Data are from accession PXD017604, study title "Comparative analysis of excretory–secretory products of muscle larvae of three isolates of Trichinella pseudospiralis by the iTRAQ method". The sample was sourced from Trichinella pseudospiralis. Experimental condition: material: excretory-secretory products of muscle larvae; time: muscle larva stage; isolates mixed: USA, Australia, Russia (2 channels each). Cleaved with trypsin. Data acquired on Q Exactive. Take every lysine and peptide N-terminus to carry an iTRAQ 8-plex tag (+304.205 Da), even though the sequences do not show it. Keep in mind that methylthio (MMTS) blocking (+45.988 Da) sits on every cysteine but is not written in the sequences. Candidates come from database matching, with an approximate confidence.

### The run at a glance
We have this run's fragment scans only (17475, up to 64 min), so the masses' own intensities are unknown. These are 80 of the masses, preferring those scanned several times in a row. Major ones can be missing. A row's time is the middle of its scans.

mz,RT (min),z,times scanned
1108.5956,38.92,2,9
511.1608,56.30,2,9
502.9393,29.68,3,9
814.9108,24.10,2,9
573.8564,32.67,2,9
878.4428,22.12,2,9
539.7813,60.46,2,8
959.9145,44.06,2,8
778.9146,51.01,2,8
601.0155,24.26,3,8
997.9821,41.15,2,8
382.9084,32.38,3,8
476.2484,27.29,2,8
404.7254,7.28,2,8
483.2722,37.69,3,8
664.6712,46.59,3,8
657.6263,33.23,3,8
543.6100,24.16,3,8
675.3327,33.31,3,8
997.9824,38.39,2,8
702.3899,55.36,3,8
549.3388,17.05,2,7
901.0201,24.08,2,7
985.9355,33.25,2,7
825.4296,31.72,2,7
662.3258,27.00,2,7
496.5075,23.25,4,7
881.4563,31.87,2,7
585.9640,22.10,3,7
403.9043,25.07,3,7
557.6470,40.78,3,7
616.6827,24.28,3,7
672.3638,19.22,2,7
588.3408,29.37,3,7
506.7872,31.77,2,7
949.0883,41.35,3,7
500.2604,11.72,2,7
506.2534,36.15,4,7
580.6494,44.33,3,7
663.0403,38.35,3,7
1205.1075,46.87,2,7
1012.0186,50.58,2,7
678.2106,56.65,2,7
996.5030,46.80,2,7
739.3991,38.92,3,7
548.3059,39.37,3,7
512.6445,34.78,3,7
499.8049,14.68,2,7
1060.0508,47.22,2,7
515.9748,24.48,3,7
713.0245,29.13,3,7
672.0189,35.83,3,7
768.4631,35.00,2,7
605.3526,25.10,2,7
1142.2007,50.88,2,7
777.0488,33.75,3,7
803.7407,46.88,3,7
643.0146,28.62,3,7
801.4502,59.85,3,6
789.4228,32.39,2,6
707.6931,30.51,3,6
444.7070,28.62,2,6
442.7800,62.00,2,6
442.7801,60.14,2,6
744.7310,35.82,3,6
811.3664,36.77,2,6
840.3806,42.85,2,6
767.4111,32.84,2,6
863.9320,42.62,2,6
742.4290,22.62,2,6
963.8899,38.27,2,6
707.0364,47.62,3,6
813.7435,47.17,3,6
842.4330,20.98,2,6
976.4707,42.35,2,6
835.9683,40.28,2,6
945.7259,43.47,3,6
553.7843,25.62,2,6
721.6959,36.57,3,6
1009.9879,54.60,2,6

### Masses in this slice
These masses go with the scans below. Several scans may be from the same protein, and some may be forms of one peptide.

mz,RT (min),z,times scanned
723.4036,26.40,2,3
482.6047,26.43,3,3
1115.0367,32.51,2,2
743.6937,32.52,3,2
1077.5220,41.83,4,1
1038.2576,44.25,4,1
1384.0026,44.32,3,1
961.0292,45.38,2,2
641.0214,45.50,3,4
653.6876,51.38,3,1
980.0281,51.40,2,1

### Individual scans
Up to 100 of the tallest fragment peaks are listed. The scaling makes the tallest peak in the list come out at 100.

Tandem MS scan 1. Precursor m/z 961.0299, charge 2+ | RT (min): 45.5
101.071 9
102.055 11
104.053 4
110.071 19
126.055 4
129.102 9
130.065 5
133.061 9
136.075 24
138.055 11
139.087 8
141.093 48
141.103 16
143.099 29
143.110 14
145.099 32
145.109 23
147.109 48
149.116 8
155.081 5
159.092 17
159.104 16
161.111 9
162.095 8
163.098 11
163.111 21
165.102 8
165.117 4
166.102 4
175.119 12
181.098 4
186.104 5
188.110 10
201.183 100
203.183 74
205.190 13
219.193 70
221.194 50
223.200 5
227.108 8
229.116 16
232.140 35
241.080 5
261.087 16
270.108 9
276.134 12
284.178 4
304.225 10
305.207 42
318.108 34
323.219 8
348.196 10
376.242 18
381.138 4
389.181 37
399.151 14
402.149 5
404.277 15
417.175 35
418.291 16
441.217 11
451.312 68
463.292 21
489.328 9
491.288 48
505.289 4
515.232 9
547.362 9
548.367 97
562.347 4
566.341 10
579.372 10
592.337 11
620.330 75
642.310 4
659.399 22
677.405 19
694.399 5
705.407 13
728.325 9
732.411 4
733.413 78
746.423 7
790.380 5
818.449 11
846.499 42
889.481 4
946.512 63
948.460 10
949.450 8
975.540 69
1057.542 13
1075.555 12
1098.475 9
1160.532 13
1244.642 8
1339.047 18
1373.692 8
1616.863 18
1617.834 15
Assigned peaks:
451.312  y_1
548.367  y_2
677.405  y_3
946.512  y_6
1075.555  y_7
491.288  b_1
620.330  b_2
733.413  b_3
846.499  b_4
975.540  b_5
1244.642  b_8
1373.692  b_9
659.399  y_3-H2O
1057.542  y_7-H2O
463.292  a_1
592.337  a_2
270.108  int PGD
399.151  int EPGD
102.055  immonium E
159.092  immonium W
Candidates, best first:
#1 WELIEPGDEPK 99%
Protein: Protein NPC2-like protein (Npc2a, A0A0V1K8N9)

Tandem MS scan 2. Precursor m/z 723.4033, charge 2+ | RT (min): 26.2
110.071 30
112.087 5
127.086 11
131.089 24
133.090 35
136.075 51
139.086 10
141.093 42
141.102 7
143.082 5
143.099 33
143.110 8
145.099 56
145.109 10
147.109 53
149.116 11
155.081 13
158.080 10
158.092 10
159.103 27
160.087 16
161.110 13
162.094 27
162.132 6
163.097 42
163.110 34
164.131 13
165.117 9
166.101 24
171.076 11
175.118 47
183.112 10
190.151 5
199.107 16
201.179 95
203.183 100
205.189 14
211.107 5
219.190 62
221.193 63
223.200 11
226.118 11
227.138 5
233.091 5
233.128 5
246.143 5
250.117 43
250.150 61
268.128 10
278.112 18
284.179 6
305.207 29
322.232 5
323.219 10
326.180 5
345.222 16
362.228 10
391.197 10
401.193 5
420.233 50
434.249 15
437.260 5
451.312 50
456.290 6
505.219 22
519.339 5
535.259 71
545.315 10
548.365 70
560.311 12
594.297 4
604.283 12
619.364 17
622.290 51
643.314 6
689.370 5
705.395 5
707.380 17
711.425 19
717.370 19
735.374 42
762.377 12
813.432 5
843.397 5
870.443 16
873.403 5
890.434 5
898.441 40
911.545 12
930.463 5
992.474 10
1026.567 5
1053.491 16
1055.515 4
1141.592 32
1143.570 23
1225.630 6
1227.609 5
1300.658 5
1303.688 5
Assigned peaks:
451.312  y_1
548.365  y_2
711.425  y_3
911.545  y_5
1026.567  y_6
420.233  b_1
535.259  b_2
622.290  b_3
735.374  b_4
898.441  b_5
604.283  b_3-H2O
717.370  b_4-H2O
594.297  a_3
707.380  a_4
870.443  a_5
136.075  immonium Y
305.207  intact tag
Candidates, best first:
#1 DDSIYPK 99%
Protein: Uncharacterized protein (T4E_4975, A0A0V0Y0J3)

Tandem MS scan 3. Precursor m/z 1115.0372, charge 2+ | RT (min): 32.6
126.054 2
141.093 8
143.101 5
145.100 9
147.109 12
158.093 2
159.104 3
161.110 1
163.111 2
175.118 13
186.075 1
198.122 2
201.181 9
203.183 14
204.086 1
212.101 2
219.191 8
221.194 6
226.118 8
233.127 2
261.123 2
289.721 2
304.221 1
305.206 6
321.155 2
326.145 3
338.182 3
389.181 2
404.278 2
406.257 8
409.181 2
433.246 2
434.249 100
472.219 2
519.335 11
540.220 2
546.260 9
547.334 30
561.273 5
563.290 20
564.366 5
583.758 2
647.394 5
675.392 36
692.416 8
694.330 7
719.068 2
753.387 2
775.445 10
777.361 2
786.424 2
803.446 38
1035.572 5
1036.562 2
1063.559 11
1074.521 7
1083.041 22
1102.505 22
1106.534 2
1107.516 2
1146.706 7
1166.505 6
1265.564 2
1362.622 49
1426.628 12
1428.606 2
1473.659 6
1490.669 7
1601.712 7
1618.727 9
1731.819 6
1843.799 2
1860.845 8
Assigned peaks:
175.118  y_1
338.182  y_2
563.290  y_4
694.330  y_5
1166.505  y_9
583.758  y_9^2
1426.628  y_11
434.249  b_1
547.334  b_2
675.392  b_3
803.446  b_4
1063.559  b_6
158.093  y_1-NH3
321.155  y_2-NH3
546.260  y_4-NH3
777.361  y_6-CH4SO
1102.505  y_9-CH4SO
1265.564  y_10-CH4SO
1362.622  y_11-CH4SO
1490.669  y_12-CH4SO
1618.727  y_13-CH4SO
1731.819  y_14-CH4SO
786.424  b_4-NH3
406.257  a_1
519.335  a_2
647.394  a_3
1035.572  a_6
1083.041  precursor-CH4SO^2
1106.534  precursor-NH3^2
198.122  int QP-CO
212.101  int PN
226.118  int QP
233.127  int PY-CO
261.123  int PY
326.145  int PNN
389.181  int QPY
472.219  int PYPN
Candidates, best first:
#1 EIQQPYPNNM[+15.9949]MPQYR 95%
Protein: Uncharacterized protein (T4E_4975, A0A0V0Y0J3)

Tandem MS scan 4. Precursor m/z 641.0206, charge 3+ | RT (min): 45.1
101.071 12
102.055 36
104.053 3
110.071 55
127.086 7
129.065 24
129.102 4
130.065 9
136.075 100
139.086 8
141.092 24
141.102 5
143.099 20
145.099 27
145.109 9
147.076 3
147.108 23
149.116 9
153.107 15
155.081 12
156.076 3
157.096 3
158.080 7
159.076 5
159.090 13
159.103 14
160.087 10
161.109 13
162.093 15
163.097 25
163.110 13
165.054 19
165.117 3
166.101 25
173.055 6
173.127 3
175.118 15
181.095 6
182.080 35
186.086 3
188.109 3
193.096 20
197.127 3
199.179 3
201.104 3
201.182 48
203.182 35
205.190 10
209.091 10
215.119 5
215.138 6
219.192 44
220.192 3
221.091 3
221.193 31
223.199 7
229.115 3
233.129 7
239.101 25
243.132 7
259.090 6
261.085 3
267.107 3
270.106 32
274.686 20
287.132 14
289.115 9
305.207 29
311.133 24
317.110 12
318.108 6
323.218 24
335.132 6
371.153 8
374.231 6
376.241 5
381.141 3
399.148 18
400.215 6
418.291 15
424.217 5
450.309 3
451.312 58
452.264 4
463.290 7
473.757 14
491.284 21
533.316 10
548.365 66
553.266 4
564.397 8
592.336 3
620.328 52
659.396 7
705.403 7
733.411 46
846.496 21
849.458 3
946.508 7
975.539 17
The same neutral mass as scan 1, at another charge and at about the same time. The peaks in common include scan 1's b_1, b_2, b_3, b_4, b_5, y_1, y_2 and y_6.
Assigned peaks:
451.312  y_1
548.365  y_2
274.686  y_2^2
849.458  y_5
946.508  y_6
473.757  y_6^2
491.284  b_1
620.328  b_2
733.411  b_3
846.496  b_4
975.539  b_5
659.396  y_3-H2O
463.290  a_1
592.336  a_2
270.106  int PGD
399.148  int EPGD
102.055  immonium E
159.090  immonium W
305.207  intact tag
Candidates, best first:
#1 WELIEPGDEPK 99%
Protein: Protein NPC2-like protein (Npc2a, A0A0V1K8N9)

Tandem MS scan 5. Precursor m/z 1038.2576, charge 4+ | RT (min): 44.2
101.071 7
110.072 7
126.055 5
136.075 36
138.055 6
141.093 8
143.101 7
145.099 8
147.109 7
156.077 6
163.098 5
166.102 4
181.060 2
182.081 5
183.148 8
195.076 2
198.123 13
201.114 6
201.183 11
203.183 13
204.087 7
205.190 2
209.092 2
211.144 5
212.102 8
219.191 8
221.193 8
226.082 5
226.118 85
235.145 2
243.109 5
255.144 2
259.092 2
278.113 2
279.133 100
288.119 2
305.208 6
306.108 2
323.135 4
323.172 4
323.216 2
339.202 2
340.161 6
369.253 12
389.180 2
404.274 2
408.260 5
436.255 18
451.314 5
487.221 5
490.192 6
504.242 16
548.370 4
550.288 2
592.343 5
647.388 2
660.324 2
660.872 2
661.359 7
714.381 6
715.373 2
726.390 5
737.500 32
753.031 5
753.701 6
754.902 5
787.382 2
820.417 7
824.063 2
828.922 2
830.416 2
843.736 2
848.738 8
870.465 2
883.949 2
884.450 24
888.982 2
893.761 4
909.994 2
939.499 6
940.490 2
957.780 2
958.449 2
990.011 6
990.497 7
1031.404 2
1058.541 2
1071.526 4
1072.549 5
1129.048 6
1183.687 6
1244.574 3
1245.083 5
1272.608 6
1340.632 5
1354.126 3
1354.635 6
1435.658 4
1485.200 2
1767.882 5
Assigned peaks:
182.081  y_1
279.133  y_2
504.242  y_4
714.381  y_6
939.499  y_8
737.500  b_1
369.253  b_1^2
1183.687  b_5
592.343  b_5^2
660.872  b_6^2
726.390  b_7^2
754.902  b_8^2
820.417  b_9^2
1767.882  b_10
884.450  b_10^2
990.011  b_12^2
660.324  b_12^3
1071.526  b_13^2
1129.048  b_14^2
753.031  b_14^3
1272.608  b_17^2
848.738  b_17^3
1354.126  b_18^2
1435.658  b_19^2
1485.200  b_20^2
389.180  y_3-H2O
487.221  y_4-NH3
183.148  int PL-CO
198.123  int QP-CO
211.144  int PL
212.102  int PN
226.118  int QP
243.109  int QN
278.113  int NY
339.202  int QPL
340.161  int QPN
436.255  int PQPL
490.192  int PNYD
661.359  int PQPLPQ
101.071  immonium Q
110.072  immonium H
136.075  immonium Y
305.208  intact tag
1354.635  b_18^2 iso1
Candidates, best first:
#1 KPSFDHMGMQPNYDTEGYYVQNPQPLPQPY 99%
Protein: Uncharacterized protein (T4E_4975, A0A0V0Y0J3)

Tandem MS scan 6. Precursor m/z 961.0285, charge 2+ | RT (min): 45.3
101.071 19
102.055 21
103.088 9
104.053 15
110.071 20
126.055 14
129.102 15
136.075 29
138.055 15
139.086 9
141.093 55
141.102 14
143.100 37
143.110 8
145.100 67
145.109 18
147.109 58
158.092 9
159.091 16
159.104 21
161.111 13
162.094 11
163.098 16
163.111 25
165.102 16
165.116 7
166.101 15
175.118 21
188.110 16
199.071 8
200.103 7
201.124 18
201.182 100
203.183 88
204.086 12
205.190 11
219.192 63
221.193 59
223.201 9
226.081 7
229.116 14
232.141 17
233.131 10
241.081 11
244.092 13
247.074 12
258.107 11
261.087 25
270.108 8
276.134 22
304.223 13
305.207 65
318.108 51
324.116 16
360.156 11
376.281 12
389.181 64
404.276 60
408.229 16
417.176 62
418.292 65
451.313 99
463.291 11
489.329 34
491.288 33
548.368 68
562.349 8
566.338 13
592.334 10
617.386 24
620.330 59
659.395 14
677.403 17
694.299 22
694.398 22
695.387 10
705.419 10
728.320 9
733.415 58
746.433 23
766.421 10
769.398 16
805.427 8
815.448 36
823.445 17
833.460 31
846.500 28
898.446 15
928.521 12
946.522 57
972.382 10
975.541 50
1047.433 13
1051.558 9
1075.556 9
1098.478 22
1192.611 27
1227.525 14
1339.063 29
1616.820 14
The same neutral mass as scan 4, in a different charge state and at about the same time. Shared peaks include scan 4's b_1, b_2, b_3, b_4, b_5, y_1, y_2 and y_6.
Assigned peaks:
451.313  y_1
548.368  y_2
677.403  y_3
946.522  y_6
1075.556  y_7
491.288  b_1
620.330  b_2
733.415  b_3
846.500  b_4
975.541  b_5
659.395  y_3-H2O
463.291  a_1
592.334  a_2
705.419  a_3
270.108  int PGD
102.055  immonium E
159.091  immonium W
Candidates, best first:
#1 WELIEPGDEPK 99%
Protein: Protein NPC2-like protein (Npc2a, A0A0V1K8N9)

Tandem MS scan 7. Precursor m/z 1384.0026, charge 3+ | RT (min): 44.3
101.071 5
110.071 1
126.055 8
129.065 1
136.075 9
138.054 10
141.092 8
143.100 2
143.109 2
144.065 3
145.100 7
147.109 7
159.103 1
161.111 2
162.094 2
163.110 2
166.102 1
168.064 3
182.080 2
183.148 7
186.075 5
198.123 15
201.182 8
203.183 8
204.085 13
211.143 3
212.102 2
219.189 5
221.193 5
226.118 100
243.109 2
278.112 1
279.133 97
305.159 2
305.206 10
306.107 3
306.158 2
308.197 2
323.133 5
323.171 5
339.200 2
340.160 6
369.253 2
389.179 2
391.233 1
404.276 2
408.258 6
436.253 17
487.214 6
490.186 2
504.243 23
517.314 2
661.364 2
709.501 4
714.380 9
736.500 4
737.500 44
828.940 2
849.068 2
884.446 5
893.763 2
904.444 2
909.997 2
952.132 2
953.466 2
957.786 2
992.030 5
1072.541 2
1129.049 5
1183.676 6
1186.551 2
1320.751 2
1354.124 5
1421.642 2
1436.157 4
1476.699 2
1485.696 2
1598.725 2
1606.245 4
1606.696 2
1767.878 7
Same neutral mass as scan 5, in a different charge state and at about the same time. The peaks in common include scan 5's b_10, b_10^2, b_14^2, b_18^2, y_1, y_2, y_4 and y_6.
Assigned peaks:
182.080  y_1
279.133  y_2
504.243  y_4
714.380  y_6
737.500  b_1
369.253  b_1^2
1183.676  b_5
1320.751  b_6
1767.878  b_10
884.446  b_10^2
1129.049  b_14^2
1354.124  b_18^2
1606.245  b_22^2
389.179  y_3-H2O
487.214  y_4-NH3
1606.696  y_27-NH3^2
1476.699  b_20-NH3^2
709.501  a_1
308.197  int PLP
323.171  int PQP
339.200  int QPL
340.160  int QPN
436.253  int PQPL
490.186  int PNYD
661.364  int PQPLPQ
101.071  immonium Q
110.071  immonium H
136.075  immonium Y
Candidates, best first:
#1 KPSFDHMGMQPNYDTEGYYVQNPQPLPQPY 90%
Protein: Uncharacterized protein (T4E_4975, A0A0V0Y0J3)

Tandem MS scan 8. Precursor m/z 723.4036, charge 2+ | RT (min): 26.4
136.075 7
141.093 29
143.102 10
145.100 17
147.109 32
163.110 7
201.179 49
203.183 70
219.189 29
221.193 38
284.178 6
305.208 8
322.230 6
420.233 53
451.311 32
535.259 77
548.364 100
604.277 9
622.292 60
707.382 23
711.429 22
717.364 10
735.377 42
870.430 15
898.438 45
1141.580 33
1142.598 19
The same precursor as scan 2 and at about the same time. Shared peaks include that scan's b_1, b_2, b_3, b_4, b_5, y_1, y_2 and y_3.
Assigned peaks:
451.311  y_1
548.364  y_2
711.429  y_3
420.233  b_1
535.259  b_2
622.292  b_3
735.377  b_4
898.438  b_5
604.277  b_3-H2O
717.364  b_4-H2O
707.382  a_4
136.075  immonium Y
305.208  intact tag
Candidates, best first:
#1 DDSIYPK 99%
Protein: Uncharacterized protein (T4E_4975, A0A0V0Y0J3)

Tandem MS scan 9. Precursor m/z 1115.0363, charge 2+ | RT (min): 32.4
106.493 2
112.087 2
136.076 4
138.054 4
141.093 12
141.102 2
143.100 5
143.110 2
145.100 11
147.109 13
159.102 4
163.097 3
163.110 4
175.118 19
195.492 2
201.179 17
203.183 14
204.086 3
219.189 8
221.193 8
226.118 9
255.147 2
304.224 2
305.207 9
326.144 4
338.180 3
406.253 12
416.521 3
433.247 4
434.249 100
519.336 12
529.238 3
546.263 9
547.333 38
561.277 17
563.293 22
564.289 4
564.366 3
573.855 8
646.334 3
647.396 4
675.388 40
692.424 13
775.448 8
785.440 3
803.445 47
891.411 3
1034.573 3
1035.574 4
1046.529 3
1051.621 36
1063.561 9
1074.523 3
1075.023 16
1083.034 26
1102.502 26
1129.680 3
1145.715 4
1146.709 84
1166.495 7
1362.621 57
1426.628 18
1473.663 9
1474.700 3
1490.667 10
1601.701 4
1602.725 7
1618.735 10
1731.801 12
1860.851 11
The same precursor as scan 3 and at about the same time. Recurring here: scan 3's b_3, b_4, b_6, y_1, y_2, y_4, y_9 and y_11.
Assigned peaks:
175.118  y_1
338.180  y_2
563.293  y_4
1166.495  y_9
1426.628  y_11
434.249  b_1
547.333  b_2
675.388  b_3
803.445  b_4
1063.561  b_6
546.263  y_4-NH3
1102.502  y_9-CH4SO
1490.667  y_12-CH4SO
1618.735  y_13-CH4SO
1731.801  y_14-CH4SO
785.440  b_4-H2O
1046.529  b_6-NH3
406.253  a_1
519.336  a_2
647.396  a_3
775.448  a_4
1083.034  precursor-CH4SO^2
326.144  int PNN
112.087  immonium R-NH3
136.076  immonium Y
305.207  intact tag
Candidates, best first:
#1 EIQQPYPNNM[+15.9949]MPQYR 50%
#2 EIQQPYPNNMM[+15.9949]PQYR 50%
These differ only in where the modification sits.
Protein: Uncharacterized protein (T4E_4975, A0A0V0Y0J3)

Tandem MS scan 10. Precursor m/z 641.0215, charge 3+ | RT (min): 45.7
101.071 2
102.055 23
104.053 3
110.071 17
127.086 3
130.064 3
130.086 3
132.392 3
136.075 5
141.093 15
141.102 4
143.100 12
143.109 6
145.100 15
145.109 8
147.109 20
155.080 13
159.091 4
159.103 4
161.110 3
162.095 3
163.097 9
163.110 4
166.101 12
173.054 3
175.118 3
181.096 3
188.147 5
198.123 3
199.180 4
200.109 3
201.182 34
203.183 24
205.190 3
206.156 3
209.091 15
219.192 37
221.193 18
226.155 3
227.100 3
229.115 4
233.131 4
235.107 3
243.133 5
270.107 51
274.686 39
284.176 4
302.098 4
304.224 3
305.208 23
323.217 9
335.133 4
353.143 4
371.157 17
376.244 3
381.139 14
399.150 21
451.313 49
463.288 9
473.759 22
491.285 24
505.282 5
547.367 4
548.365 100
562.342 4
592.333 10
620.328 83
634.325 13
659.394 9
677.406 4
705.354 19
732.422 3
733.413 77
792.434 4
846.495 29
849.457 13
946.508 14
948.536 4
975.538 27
The same neutral mass as scan 6, in a different charge state and at about the same time. Shared peaks include scan 6's b_2, b_3, b_4, b_5, y_1, y_2, y_3 and y_6.
Assigned peaks:
451.313  y_1
548.365  y_2
274.686  y_2^2
677.406  y_3
792.434  y_4
849.457  y_5
946.508  y_6
473.759  y_6^2
491.285  b_1
620.328  b_2
733.413  b_3
846.495  b_4
975.538  b_5
659.394  y_3-H2O
463.288  a_1
592.333  a_2
127.086  int PG-CO
155.080  int PG
173.054  int GD
209.091  int EP-H2O
227.100  int EP
243.133  int EL
270.107  int PGD
302.098  int GDE
399.150  int EPGD
102.055  immonium E
159.091  immonium W
305.208  intact tag
Candidates, best first:
#1 WELIEPGDEPK 99%
Protein: Protein NPC2-like protein (Npc2a, A0A0V1K8N9)

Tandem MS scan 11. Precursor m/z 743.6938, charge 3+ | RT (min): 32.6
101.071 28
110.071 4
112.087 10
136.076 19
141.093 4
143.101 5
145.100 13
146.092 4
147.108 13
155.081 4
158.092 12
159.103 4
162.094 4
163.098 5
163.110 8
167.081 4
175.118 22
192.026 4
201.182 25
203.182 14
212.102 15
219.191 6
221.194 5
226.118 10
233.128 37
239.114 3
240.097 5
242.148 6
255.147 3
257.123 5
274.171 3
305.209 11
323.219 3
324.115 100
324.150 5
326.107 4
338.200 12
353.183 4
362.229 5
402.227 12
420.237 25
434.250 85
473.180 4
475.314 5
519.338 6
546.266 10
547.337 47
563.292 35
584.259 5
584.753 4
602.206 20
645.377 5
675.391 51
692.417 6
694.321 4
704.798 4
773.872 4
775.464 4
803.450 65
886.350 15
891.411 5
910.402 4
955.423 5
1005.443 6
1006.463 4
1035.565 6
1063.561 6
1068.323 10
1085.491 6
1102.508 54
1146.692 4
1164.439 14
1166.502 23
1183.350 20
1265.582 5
The same neutral mass as scan 3, at another charge and at about the same time. Recurring here: that scan's b_2, b_3, b_4, b_6, y_1, y_4, y_5 and y_9.
Assigned peaks:
175.118  y_1
563.292  y_4
694.321  y_5
955.423  y_7
1166.502  y_9
434.250  b_1
547.337  b_2
675.391  b_3
803.450  b_4
1063.561  b_6
158.092  y_1-NH3
546.266  y_4-NH3
891.411  y_7-CH4SO
1102.508  y_9-CH4SO
519.338  a_2
1035.565  a_6
473.180  int PNNM[+15.9949]
101.071  immonium Q
112.087  immonium R-NH3
136.076  immonium Y
305.209  intact tag
Candidates, best first:
#1 EIQQPYPNNM[+15.9949]MPQYR 90%
#2 EIQQPYPNNMM[+15.9949]PQYR 10%
These differ only in where the modification sits.
Protein: Uncharacterized protein (T4E_4975, A0A0V0Y0J3)

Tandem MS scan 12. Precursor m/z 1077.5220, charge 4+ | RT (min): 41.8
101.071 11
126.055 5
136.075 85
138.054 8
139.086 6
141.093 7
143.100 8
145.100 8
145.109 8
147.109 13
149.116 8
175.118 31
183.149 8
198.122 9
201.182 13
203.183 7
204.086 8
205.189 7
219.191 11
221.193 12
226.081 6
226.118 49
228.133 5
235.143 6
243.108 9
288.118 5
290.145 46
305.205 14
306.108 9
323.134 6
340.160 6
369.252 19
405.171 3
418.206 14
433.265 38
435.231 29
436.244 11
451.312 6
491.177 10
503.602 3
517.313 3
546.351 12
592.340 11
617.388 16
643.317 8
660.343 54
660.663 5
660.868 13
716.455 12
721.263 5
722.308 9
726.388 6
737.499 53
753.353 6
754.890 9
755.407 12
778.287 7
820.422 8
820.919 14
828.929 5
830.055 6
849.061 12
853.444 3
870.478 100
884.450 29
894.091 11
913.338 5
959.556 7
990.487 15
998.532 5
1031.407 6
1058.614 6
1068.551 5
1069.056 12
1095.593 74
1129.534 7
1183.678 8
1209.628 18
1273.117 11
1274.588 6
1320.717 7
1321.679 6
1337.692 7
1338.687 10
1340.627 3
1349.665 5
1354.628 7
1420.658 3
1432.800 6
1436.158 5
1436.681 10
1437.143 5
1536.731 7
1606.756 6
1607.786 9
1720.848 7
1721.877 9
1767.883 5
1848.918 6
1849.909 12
Compared with scan 5, this peptide measures about 157.06 Da heavier. The peaks in common include scan 5's b_5, b_5^2, b_6^2, b_7^2, b_8^2, b_9^2, b_10 and b_10^2.
Assigned peaks:
175.118  y_1
435.231  y_3
660.343  y_5
870.478  y_7
998.532  y_8
1095.593  y_9
1209.628  y_10
1337.692  y_11
737.499  b_1
369.252  b_1^2
1183.678  b_5
592.340  b_5^2
1320.717  b_6
660.868  b_6^2
726.388  b_7^2
754.890  b_8^2
503.602  b_8^3
820.422  b_9^2
1767.883  b_10
884.450  b_10^2
990.487  b_12^2
660.663  b_12^3
1129.534  b_14^2
753.353  b_14^3
830.055  b_16^3
1273.117  b_17^2
849.061  b_17^3
1354.628  b_18^2
1436.158  b_19^2
1606.756  b_22^2
418.206  y_3-NH3
643.317  y_5-NH3
853.444  y_7-NH3
198.122  int QP-CO
226.118  int QP
228.133  int VQ
243.108  int QN
288.118  int TEG
340.160  int QNP
721.263  int PN[+0.9840]YDTE
101.071  immonium Q
136.075  immonium Y
820.919  b_9^2 iso1
1338.687  y_11 iso1
Candidates, best first:
#1 KPSFDHMGMQPN[+0.9840]YDTEGYYVQNPQPLPQPYR 95%
Protein: Uncharacterized protein (T4E_4975, A0A0V0Y0J3)

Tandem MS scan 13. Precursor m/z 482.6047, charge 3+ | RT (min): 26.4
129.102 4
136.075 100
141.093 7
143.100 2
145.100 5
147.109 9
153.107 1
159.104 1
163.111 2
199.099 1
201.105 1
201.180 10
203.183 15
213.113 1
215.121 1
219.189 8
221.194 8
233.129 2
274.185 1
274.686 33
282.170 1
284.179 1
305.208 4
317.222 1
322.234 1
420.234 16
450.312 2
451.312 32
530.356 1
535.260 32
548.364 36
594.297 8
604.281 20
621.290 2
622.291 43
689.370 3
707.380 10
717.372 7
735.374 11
Same neutral mass as scan 2, in a different charge state and at about the same time. The peaks in common include that scan's b_1, b_2, b_3, b_4, y_1 and y_2.
Assigned peaks:
451.312  y_1
548.364  y_2
274.686  y_2^2
420.234  b_1
535.260  b_2
622.291  b_3
735.374  b_4
530.356  y_2-H2O
604.281  b_3-H2O
594.297  a_3
707.380  a_4
136.075  immonium Y
305.208  intact tag
Candidates, best first:
#1 DDSIYPK 99%
Protein: Uncharacterized protein (T4E_4975, A0A0V0Y0J3)

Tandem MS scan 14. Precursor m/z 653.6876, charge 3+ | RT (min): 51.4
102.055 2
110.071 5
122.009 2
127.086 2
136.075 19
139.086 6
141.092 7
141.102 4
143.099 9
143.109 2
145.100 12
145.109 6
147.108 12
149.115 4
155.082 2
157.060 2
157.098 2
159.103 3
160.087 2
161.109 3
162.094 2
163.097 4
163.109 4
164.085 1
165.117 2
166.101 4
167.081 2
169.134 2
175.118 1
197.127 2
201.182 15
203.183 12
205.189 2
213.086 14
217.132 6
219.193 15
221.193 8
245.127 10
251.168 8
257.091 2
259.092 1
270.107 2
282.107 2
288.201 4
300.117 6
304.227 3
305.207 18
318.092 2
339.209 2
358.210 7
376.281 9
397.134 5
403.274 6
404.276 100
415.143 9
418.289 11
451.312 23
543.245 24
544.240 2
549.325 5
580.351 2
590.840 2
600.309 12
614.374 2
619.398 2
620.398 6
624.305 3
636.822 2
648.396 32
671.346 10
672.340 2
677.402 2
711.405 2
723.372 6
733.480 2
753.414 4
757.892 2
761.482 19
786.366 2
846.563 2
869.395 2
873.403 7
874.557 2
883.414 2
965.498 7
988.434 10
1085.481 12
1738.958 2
Assigned peaks:
451.312  y_1
600.309  y_2
671.346  y_3
786.366  y_4
873.403  y_5
988.434  y_6
1085.481  y_7
543.245  y_7^2
404.276  b_1
648.396  b_3
761.482  b_4
874.557  b_5
376.281  a_1
620.398  a_3
733.480  a_4
846.563  a_5
213.086  int PN[+0.9840]
217.132  int PF-CO
245.127  int PF
282.107  int PN[+0.9840]S-H2O
300.117  int PN[+0.9840]S
318.092  int N[+0.9840]SD
358.210  int PFL
415.143  int PN[+0.9840]SD
305.207  intact tag
Candidates, best first:
#1 VPFLLPN[+0.9840]SDACK 90%
Protein: Protein NPC2-like protein (Npc2a, A0A0V1K8N9)

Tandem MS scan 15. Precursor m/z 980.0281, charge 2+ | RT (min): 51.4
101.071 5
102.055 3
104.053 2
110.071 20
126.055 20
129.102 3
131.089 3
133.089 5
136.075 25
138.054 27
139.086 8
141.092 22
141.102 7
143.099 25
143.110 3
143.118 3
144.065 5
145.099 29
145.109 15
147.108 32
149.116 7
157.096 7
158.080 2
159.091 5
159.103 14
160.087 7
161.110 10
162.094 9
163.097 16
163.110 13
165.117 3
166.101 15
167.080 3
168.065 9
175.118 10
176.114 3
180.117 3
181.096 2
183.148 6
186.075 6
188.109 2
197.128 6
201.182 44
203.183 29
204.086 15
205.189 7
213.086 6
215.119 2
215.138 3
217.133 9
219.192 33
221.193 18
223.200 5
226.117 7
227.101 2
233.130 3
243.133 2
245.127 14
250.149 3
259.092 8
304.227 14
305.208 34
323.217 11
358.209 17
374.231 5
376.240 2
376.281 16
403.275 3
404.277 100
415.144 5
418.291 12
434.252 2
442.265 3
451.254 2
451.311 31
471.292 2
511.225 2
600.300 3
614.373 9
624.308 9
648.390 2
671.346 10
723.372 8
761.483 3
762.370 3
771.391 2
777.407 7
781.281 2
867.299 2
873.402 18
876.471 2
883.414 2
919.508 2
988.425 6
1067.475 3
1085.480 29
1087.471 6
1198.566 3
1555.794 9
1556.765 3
The same neutral mass as scan 14, in a different charge state and at about the same time. Recurring here: that scan's b_3, b_4, y_1, y_2, y_3, y_5, y_6 and y_7.
Assigned peaks:
451.311  y_1
600.300  y_2
671.346  y_3
873.402  y_5
988.425  y_6
1085.480  y_7
1198.566  y_8
404.277  b_1
648.390  b_3
761.483  b_4
1067.475  y_7-H2O
376.281  a_1
358.209  int PFL
415.144  int PN[+0.9840]SD
471.292  int PFLL
305.208  intact tag
Candidates, best first:
#1 VPFLLPN[+0.9840]SDACK 99%
Protein: Protein NPC2-like protein (Npc2a, A0A0V1K8N9)

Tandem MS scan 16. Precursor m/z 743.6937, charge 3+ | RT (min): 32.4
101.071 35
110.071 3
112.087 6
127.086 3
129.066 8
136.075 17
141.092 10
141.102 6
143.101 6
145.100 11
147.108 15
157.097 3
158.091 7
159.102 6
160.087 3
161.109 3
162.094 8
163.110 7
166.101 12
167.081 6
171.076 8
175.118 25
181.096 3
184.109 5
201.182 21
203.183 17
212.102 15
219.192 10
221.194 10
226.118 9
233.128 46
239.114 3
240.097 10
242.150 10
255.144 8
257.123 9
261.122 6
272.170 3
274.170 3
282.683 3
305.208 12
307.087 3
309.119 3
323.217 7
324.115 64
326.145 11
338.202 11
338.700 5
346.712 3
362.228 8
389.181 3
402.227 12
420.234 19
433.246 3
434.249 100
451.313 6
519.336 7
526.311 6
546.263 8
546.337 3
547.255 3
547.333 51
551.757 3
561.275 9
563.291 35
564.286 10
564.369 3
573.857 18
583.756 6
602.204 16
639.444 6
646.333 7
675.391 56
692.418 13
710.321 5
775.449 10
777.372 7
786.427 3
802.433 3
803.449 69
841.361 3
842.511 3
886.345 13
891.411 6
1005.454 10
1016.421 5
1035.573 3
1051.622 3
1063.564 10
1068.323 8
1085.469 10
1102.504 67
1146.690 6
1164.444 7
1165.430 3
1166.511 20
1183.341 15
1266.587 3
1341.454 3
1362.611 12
The same precursor as scan 11 and at about the same time. A modification may sit on another residue here, which would move the fragments between the two sites. Shared peaks include scan 11's b_1, b_2, b_3, b_4, b_6, y_1, y_4 and y_9.
Assigned peaks:
175.118  y_1
563.291  y_4
710.321  y_5
841.361  y_6
1166.511  y_9
583.756  y_9^2
434.249  b_1
547.333  b_2
675.391  b_3
803.449  b_4
1063.564  b_6
158.091  y_1-NH3
546.263  y_4-NH3
891.411  y_7-CH4SO
1005.454  y_8-CH4SO
1102.504  y_9-CH4SO
551.757  y_9-CH4SO^2
1362.611  y_11-CH4SO
786.427  b_4-NH3
519.336  a_2
775.449  a_4
1035.573  a_6
326.145  int PNN
389.181  int QPY
101.071  immonium Q
112.087  immonium R-NH3
136.075  immonium Y
305.208  intact tag
Candidates, best first:
#1 EIQQPYPNNMM[+15.9949]PQYR 95%
Protein: Uncharacterized protein (T4E_4975, A0A0V0Y0J3)

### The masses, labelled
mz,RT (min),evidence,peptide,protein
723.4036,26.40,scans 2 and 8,DDSIYPK,Uncharacterized protein (A0A0V0Y0J3)
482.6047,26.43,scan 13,DDSIYPK,Uncharacterized protein (A0A0V0Y0J3)
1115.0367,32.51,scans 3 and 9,EIQQPYPNNM[+15.9949]MPQYR,Uncharacterized protein (A0A0V0Y0J3)
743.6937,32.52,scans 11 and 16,EIQQPYPNNMM[+15.9949]PQYR,Uncharacterized protein (A0A0V0Y0J3)
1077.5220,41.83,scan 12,KPSFDHMGMQPN[+0.9840]YDTEGYYVQNPQPLPQPYR,Uncharacterized protein (A0A0V0Y0J3)
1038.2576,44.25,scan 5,KPSFDHMGMQPNYDTEGYYVQNPQPLPQPY,Uncharacterized protein (A0A0V0Y0J3)
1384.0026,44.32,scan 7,KPSFDHMGMQPNYDTEGYYVQNPQPLPQPY,Uncharacterized protein (A0A0V0Y0J3)
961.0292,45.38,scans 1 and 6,WELIEPGDEPK,Npc2a
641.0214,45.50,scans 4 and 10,WELIEPGDEPK,Npc2a
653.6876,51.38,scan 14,VPFLLPN[+0.9840]SDACK,Npc2a
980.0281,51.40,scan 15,VPFLLPN[+0.9840]SDACK,Npc2a

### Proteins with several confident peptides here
- Scans 1, 4, 6, 10, 14 and 15: 2 peptides of Protein NPC2-like protein (Npc2a, A0A0V1K8N9). These scans cover residues 112-123 and 158-168 of its 342 residues.
- Scans 2, 3, 5, 7, 8, 9, 11, 12, 13 and 16: 4 peptides of Uncharacterized protein (T4E_4975, A0A0V0Y0J3). These scans cover residues 85-91, 93-123 and 127-141 of its 199 residues.